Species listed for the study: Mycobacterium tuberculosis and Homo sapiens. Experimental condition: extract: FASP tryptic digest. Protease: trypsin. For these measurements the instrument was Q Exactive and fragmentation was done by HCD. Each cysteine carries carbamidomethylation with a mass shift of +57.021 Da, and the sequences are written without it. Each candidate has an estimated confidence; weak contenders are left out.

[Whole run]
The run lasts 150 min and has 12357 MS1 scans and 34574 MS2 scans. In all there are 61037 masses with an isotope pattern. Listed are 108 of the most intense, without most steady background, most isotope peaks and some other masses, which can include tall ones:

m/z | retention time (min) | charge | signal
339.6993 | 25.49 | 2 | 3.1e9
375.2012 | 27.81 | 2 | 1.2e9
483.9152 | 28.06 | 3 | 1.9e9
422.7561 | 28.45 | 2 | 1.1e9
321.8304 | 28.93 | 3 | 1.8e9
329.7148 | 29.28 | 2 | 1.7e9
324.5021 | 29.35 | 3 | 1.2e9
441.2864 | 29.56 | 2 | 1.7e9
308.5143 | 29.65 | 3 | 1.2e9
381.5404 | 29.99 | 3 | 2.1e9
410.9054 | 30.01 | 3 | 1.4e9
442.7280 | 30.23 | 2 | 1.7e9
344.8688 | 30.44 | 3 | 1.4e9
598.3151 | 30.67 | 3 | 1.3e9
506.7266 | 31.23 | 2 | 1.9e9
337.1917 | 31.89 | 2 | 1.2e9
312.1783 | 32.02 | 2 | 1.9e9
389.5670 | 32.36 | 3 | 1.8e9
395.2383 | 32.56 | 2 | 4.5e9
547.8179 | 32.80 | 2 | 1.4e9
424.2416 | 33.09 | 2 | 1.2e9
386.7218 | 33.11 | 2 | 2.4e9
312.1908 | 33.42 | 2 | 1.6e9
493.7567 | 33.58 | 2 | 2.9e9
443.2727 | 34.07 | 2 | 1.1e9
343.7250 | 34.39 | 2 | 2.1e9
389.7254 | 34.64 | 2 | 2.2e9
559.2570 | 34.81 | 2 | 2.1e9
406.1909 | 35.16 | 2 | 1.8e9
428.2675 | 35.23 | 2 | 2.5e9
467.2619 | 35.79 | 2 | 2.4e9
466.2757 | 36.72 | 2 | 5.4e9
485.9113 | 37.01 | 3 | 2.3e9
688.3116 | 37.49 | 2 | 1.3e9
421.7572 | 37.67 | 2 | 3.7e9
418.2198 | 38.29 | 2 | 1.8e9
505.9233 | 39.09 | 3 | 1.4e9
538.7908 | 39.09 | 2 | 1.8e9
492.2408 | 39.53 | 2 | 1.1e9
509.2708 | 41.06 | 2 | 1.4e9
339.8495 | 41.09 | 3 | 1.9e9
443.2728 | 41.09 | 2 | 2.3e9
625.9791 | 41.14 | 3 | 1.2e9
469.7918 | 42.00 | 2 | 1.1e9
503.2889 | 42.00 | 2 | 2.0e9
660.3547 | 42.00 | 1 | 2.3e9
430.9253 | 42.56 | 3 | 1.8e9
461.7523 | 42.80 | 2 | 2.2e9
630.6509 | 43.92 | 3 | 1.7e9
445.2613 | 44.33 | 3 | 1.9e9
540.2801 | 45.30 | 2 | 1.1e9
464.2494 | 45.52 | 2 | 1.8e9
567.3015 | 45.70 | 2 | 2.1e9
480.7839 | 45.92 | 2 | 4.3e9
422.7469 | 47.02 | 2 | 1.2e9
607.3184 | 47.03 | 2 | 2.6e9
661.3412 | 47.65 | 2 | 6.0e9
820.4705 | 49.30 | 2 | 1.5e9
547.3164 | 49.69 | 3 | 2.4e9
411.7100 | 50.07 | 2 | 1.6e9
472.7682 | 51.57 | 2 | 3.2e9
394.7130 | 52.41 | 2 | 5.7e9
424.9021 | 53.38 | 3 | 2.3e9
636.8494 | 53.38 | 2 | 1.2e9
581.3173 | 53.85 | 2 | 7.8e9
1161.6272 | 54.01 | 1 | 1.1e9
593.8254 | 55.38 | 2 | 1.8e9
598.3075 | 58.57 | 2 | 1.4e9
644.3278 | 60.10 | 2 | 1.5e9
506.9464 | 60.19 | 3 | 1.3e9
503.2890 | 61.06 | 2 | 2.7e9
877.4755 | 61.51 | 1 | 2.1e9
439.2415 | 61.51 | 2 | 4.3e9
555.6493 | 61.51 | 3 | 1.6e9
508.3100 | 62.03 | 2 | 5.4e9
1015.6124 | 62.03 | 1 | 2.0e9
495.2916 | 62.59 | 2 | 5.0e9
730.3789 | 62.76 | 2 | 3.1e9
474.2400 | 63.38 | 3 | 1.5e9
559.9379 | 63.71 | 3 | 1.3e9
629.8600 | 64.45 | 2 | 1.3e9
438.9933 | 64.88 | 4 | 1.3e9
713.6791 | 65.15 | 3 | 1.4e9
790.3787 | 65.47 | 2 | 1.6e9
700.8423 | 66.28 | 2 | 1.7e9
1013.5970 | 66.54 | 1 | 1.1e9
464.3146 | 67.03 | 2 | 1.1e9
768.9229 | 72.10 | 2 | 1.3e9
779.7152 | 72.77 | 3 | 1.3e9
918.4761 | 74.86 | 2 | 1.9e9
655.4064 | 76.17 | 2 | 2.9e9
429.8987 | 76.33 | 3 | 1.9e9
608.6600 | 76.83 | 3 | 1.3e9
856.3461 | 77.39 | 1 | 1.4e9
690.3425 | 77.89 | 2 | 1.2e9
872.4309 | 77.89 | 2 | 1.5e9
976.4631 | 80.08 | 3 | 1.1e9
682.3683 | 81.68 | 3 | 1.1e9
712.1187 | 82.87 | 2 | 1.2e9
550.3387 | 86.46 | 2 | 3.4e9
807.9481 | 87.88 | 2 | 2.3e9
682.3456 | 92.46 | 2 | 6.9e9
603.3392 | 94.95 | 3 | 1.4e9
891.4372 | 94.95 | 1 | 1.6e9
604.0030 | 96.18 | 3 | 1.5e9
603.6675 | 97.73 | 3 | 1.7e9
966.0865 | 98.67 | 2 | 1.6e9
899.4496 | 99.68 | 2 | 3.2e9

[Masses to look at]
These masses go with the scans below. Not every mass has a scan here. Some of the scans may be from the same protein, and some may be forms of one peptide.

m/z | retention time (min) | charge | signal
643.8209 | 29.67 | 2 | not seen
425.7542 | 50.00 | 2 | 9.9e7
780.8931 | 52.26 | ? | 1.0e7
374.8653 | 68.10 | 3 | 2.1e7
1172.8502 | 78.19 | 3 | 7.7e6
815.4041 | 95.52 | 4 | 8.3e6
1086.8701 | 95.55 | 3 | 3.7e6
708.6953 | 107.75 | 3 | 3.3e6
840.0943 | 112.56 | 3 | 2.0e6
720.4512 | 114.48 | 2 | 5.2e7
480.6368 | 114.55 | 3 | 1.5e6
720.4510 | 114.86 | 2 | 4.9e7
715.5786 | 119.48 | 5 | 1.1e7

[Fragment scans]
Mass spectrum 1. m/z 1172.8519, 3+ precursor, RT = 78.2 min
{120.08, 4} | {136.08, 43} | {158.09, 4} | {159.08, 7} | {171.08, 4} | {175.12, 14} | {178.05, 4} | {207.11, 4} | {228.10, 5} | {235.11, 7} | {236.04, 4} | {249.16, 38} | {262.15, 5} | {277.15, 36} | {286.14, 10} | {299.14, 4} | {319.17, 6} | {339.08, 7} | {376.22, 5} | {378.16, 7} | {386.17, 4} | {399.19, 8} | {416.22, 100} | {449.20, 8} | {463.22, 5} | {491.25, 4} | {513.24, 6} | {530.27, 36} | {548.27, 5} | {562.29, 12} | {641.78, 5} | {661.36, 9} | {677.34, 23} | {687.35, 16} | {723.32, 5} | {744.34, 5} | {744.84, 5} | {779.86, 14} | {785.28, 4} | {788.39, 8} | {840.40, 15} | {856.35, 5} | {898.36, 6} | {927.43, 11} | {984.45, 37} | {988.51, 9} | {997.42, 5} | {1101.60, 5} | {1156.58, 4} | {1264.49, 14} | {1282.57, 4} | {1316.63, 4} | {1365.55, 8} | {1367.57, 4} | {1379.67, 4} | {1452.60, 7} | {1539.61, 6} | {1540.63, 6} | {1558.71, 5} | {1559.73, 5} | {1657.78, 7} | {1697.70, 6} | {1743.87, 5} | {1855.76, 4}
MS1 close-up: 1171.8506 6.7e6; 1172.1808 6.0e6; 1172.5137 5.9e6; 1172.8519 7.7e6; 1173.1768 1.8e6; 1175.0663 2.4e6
Assigned peaks: nothing assigned
Assignment: unidentified

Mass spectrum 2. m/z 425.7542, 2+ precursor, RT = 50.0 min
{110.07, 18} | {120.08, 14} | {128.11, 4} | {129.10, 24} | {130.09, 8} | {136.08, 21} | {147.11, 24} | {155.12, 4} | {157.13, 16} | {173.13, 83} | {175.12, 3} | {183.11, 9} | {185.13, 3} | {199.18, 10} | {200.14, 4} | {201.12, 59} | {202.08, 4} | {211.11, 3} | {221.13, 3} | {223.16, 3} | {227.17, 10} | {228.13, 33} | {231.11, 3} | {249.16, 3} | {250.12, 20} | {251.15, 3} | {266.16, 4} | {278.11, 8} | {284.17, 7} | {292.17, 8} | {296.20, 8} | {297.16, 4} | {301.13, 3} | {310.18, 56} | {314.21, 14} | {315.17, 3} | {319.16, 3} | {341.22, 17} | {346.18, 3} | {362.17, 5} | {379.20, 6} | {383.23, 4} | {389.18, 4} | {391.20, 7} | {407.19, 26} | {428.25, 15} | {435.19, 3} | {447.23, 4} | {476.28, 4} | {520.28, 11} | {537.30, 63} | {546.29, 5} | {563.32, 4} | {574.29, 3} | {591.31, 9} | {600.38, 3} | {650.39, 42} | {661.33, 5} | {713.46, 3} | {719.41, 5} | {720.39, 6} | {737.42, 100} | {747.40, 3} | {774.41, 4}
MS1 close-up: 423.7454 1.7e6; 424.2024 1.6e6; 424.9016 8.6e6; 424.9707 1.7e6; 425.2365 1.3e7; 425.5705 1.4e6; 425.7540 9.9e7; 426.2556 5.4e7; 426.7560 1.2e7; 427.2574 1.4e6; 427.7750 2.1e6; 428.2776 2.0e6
Assigned peaks: {"129.10": "y1-H2O", "130.09": "y1-NH3", "136.08": "immonium Y", "147.11": "y1", "173.13": "a2", "183.11": "b2-H2O", "199.18": "int(IL-CO)", "200.14": "int(LN-CO)", "201.12": "b2", "227.17": "int(IL)", "228.13": "int(LN)", "250.12": "int(NY-CO)", "278.11": "int(NY)", "292.17": "y2-H2O", "296.20": "b3-H2O", "310.18": "y2", "314.21": "b3", "341.22": "int(ILN)", "391.20": "int(LNY)", "407.19": "y3-NH3", "428.25": "int(SILN)", "520.28": "y4-NH3", "537.30": "y4", "650.39": "y5", "719.41": "y6-H2O", "720.39": "y6-NH3", "737.42": "y6"}
Assignment: ISILNYK
Confidence in the match: high, 95%

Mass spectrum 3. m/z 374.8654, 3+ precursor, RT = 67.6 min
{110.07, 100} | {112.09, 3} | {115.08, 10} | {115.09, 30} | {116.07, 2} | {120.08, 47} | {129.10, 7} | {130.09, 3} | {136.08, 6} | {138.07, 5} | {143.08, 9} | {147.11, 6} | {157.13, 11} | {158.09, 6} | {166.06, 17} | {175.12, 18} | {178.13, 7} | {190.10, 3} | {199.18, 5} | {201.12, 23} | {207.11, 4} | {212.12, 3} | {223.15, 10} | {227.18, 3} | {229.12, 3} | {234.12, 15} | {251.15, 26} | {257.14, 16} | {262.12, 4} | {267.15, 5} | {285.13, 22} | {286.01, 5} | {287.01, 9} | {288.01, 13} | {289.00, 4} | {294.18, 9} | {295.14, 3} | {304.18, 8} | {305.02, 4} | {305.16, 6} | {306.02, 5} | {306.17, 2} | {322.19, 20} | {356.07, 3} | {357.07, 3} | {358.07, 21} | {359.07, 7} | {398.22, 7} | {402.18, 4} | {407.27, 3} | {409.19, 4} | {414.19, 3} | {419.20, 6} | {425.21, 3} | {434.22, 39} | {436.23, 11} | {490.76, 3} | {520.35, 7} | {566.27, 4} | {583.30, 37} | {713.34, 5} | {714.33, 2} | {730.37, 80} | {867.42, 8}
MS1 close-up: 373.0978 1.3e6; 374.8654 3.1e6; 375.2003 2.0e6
Assigned peaks: {"110.07": "immonium H", "112.09": "immonium R-NH3", "115.09": "a2", "120.08": "immonium F", "143.08": "b2", "158.09": "y1-NH3", "175.12": "y1", "223.15": "int(LH-CO)", "234.12": "int(FN-CO)", "251.15": "int(LH)", "257.14": "int(HF-CO)", "262.12": "int(FN)", "267.15": "int(FF-CO)", "285.13": "int(HF)", "295.14": "int(FF)", "304.18": "y2-H2O", "305.16": "y2-NH3", "322.19": "y2", "398.22": "int(LHF)", "409.19": "int(FFN)", "419.20": "y3-NH3", "434.22": "y6 2+", "436.23": "y3", "490.76": "y7 2+", "566.27": "y4-NH3", "583.30": "y4", "713.34": "y5-NH3", "730.37": "y5", "867.42": "y6"}
Assignment: AALHFFNFR
Confidence in the match: very high, 99%

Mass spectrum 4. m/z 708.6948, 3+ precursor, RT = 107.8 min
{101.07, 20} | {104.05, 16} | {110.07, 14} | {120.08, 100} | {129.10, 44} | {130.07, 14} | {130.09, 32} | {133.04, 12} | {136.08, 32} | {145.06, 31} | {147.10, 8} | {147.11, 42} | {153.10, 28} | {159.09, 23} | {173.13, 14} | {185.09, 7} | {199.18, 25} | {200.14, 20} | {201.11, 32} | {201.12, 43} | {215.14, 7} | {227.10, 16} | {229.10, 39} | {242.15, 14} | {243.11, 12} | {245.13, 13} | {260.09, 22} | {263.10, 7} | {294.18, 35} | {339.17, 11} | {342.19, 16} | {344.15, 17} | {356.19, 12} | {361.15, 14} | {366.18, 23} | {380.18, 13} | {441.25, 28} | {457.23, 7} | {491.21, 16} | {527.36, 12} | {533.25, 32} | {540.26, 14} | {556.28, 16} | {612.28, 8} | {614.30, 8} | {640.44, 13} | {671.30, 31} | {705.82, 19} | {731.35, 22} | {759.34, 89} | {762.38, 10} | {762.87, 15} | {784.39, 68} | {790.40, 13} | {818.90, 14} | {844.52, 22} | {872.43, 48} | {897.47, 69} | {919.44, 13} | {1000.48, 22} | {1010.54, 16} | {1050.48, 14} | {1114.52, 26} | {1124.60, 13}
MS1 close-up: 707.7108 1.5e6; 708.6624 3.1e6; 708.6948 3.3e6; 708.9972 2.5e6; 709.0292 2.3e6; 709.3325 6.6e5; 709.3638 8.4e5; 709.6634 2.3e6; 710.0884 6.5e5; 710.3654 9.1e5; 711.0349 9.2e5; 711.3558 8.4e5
Assigned peaks: {"101.07": "immonium Q", "120.08": "immonium F", "129.10": "y1-H2O", "130.09": "y1-NH3", "147.11": "y1", "227.10": "int(PE)", "242.15": "int(LQ)", "243.11": "int(QN)", "263.10": "b2", "294.18": "y2", "344.15": "int(LDD)", "356.19": "int(LQN)", "380.18": "b6 2+", "441.25": "y3", "457.23": "int(LLDD)", "491.21": "int(LDDF)", "533.25": "b4", "556.28": "y4", "614.30": "b10 2+", "671.30": "y5", "731.35": "a6", "759.34": "b6", "784.39": "y6", "872.43": "b7", "897.47": "y7", "1000.48": "b8", "1010.54": "y8", "1114.52": "b9", "1124.60": "y9"}
Assignment: FDRNPELQNLLLDDFFK
Confidence in the match: very high, 99%

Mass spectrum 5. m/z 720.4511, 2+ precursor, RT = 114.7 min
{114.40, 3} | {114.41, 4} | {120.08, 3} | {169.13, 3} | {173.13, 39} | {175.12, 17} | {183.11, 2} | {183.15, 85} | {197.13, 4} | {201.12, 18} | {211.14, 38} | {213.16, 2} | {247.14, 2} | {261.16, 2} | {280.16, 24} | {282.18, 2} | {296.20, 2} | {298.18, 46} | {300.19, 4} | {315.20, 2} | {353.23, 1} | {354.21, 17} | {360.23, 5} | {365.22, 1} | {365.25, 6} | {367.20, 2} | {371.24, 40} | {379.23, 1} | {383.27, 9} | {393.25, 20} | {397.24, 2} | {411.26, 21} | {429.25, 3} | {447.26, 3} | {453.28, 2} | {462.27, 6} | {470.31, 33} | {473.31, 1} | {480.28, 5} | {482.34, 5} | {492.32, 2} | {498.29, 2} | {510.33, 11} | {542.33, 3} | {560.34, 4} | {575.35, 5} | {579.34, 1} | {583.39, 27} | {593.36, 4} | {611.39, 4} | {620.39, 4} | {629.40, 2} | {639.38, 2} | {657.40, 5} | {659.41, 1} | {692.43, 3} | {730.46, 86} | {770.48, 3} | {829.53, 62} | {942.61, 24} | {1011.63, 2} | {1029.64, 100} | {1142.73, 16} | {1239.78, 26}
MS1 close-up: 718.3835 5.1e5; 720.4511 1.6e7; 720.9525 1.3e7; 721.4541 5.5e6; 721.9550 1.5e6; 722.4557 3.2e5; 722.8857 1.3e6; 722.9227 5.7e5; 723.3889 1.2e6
Assigned peaks: {"120.08": "immonium F", "169.13": "int(VP-CO)", "173.13": "a2", "175.12": "y1", "183.11": "b2-H2O", "183.15": "int(LP-CO)", "197.13": "int(VP)", "201.12": "b2", "211.14": "int(LP)", "213.16": "int(LV)", "247.14": "int(VF)", "261.16": "int(FL)", "280.16": "b3-H2O", "282.18": "int(SLV-H2O)", "296.20": "int(VPV)", "298.18": "b3", "300.19": "int(SLV)", "354.21": "y3-NH3", "360.23": "int(LVF)", "371.24": "y3", "383.27": "a4", "393.25": "b4-H2O", "411.26": "b4", "447.26": "int(SLVF)", "453.28": "y4-NH3", "470.31": "y4", "473.31": "int(LVFL)", "480.28": "b5-H2O", "498.29": "b5", "510.33": "int(PISLV)", "583.39": "y5", "593.36": "b6-H2O", "620.39": "y11 2+", "657.40": "int(PISLVF)", "692.43": "b7-H2O", "730.46": "y6", "829.53": "y7", "942.61": "y8", "1011.63": "y9-H2O", "1029.64": "y9", "1142.73": "y10", "1239.78": "y11"}
Assignment: SLPISLVFLVPVR
Confidence in the match: very high, 99%

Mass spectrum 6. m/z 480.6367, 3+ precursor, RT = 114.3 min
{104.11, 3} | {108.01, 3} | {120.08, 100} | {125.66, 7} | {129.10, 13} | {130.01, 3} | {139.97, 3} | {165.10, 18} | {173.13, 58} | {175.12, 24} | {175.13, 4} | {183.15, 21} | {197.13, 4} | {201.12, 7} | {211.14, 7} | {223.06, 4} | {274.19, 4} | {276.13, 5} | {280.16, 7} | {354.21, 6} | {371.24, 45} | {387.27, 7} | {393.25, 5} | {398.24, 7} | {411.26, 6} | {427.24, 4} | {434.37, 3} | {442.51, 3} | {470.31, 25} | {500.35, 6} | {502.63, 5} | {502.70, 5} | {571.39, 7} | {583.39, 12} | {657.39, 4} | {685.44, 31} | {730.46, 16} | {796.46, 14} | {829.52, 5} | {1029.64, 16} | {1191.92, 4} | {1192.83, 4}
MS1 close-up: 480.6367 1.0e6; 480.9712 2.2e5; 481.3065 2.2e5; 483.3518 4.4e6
Same neutral mass as scan 5, in a different charge state and at about the same time. Shared peaks include that scan's b4, y1, y3, y4, y5, y6, y7 and y9.
Assigned peaks: {"120.08": "immonium F", "173.13": "a2", "175.12": "y1", "183.15": "int(LP-CO)", "197.13": "int(VP)", "201.12": "b2", "211.14": "int(LP)", "274.19": "y2", "280.16": "b3-H2O", "354.21": "y3-NH3", "371.24": "y3", "393.25": "b4-H2O", "411.26": "b4", "470.31": "y4", "583.39": "y5", "657.39": "int(PISLVF)", "730.46": "y6", "829.52": "y7", "1029.64": "y9"}
Assignment: SLPISLVFLVPVR
Confidence in the match: very high, 99%

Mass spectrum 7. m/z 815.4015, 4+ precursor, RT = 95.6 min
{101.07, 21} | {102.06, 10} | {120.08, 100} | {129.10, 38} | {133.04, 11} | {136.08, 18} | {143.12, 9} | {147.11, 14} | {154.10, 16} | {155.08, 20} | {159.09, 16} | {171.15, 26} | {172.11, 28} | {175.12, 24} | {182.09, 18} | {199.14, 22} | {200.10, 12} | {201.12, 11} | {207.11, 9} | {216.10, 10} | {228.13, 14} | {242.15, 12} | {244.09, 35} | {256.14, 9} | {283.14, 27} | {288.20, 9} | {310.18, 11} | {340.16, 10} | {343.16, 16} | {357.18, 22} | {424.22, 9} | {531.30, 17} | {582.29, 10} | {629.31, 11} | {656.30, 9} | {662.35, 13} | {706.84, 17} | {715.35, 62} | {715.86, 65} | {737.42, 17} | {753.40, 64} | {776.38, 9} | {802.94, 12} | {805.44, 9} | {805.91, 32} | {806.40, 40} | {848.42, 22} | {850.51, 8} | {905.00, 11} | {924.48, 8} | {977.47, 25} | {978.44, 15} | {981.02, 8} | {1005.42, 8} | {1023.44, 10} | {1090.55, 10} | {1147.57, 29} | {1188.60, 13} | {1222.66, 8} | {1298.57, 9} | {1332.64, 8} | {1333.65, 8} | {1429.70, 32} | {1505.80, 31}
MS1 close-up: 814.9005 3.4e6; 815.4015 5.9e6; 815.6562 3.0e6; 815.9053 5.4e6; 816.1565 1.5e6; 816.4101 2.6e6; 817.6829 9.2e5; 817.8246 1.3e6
Relative to scan 2, the neutral mass is about 2408.08 Da heavier. The peaks in common include scan 2's y1, y2 and y6.
Assigned peaks: {"101.07": "immonium Q", "102.06": "immonium E", "120.08": "immonium F", "129.10": "y1-H2O", "133.04": "immonium C(cam)", "136.08": "immonium Y", "147.11": "y1", "159.09": "immonium W", "310.18": "y2", "343.16": "int(NEV)", "357.18": "int(INE)", "424.22": "y3", "629.31": "b5", "737.42": "y6", "753.40": "y12 2+", "776.38": "b6", "802.94": "y13 2+", "924.48": "y15 2+", "981.02": "y16 2+", "1005.42": "b8-H2O", "1023.44": "b8", "1222.66": "y10", "1298.57": "b10", "1505.80": "y12"}
Assignment: LKEEEFCSFQINEVPWEDKISILNYK
Confidence in the match: very high, 99%

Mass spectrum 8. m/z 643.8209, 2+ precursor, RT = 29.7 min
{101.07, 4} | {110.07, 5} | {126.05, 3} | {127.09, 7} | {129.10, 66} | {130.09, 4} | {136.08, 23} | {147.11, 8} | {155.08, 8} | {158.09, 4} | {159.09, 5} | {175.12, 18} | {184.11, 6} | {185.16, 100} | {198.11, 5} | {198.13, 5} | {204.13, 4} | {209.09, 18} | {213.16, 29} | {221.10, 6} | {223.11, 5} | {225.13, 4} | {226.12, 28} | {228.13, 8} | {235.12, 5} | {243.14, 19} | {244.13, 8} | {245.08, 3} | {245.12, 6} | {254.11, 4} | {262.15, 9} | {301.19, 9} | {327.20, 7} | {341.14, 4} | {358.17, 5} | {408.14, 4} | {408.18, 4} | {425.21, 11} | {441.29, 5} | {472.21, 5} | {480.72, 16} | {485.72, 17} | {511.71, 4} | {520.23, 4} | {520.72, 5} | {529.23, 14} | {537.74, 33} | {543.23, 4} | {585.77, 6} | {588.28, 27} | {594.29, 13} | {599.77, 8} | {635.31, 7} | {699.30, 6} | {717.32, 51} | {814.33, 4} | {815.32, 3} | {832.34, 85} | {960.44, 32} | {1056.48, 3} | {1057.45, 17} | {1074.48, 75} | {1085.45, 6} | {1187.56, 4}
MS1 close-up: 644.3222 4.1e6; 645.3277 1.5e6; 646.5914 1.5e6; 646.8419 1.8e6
Assigned peaks: {"136.08": "immonium Y", "158.09": "y1-NH3", "175.12": "y1", "185.16": "a2", "213.16": "b2", "228.13": "int(IN)", "243.14": "int(NK)", "244.13": "int(KD)", "245.08": "int(DE)", "245.12": "y2-NH3", "262.15": "y2", "327.20": "b3", "358.17": "int(NKD)", "408.14": "int(DEY)", "425.21": "y3", "472.21": "y7-NH3 2+", "480.72": "y7 2+", "529.23": "y8-NH3 2+", "537.74": "y8 2+", "585.77": "y9-NH3 2+", "588.28": "y4", "594.29": "y9 2+", "635.31": "p-NH3 2+", "717.32": "y5", "814.33": "y6-H2O", "815.32": "y6-NH3", "832.34": "y6", "960.44": "y7", "1056.48": "y8-H2O", "1057.45": "y8-NH3", "1074.48": "y8", "1187.56": "y9"}
Assignment: VINKDEYYSR
Confidence in the match: very high, 99%

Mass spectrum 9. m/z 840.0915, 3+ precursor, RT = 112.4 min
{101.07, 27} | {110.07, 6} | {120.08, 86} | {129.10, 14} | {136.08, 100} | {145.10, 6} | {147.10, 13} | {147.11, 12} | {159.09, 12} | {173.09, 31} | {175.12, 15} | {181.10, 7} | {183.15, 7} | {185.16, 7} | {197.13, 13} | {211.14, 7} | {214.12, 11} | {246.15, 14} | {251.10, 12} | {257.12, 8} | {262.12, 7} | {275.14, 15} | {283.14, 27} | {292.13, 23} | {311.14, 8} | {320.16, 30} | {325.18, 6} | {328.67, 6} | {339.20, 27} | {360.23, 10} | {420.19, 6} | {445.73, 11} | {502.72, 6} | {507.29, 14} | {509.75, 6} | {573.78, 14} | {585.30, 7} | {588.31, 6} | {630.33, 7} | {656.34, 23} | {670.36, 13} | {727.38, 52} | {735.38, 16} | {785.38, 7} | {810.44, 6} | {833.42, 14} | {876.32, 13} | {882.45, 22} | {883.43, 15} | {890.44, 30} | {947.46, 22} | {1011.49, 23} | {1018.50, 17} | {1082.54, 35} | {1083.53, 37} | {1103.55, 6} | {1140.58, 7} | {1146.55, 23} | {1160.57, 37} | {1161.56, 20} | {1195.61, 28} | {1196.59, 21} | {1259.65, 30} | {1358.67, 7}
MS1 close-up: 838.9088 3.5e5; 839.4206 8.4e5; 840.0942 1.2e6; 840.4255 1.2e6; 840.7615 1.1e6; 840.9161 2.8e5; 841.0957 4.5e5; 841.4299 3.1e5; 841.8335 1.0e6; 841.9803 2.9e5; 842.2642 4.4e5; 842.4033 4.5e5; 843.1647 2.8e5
Assigned peaks: {"101.07": "immonium Q", "120.08": "immonium F", "129.10": "y1-H2O", "136.08": "immonium Y", "147.11": "y1", "183.15": "a2", "211.14": "b2", "214.12": "int(VN)", "257.12": "int(QQ)", "262.12": "int(FN)", "283.14": "int(YF-CO)", "292.13": "int(YQ)", "311.14": "int(YF)", "339.20": "b3", "360.23": "y3", "420.19": "int(YQQ)", "507.29": "y4", "585.30": "b5", "630.33": "y11 2+", "656.34": "b6", "670.36": "y5", "727.38": "b7", "833.42": "y6", "890.44": "b8", "947.46": "y7", "1018.50": "b9", "1103.55": "y9", "1146.55": "b10", "1160.57": "y10", "1259.65": "b11"}
Assignment: PLQVM[Oxidation]AAYQQIVGGVNYYFNVK
Confidence in the match: high, 90%

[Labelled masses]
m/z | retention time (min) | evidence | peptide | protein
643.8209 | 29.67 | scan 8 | VINKDEYYSR | CST5
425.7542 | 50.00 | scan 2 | ISILNYK | CST5
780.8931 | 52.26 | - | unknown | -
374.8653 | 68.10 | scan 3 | AALHFFNFR | RARRES1
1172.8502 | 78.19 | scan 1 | unknown | -
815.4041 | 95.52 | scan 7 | LKEEEFCSFQINEVPWEDKISILNYK | CST5
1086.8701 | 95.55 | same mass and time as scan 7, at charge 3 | LKEEEFCSFQINEVPWEDKISILNYK | CST5
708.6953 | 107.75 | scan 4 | FDRNPELQNLLLDDFFK | PGD
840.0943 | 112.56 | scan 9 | PLQVM[Oxidation]AAYQQIVGGVNYYFNVK | CST5
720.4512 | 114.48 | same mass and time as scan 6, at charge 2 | SLPISLVFLVPVR | ITGAM
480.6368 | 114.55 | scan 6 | SLPISLVFLVPVR | ITGAM
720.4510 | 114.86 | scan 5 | SLPISLVFLVPVR | ITGAM
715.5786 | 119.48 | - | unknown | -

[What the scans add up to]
- Scans 2, 7, 8 and 9: 4 peptides of Cystatin-D (CST5, P28325). These scans cover residues 58-89 and 113-138 of its 142 residues.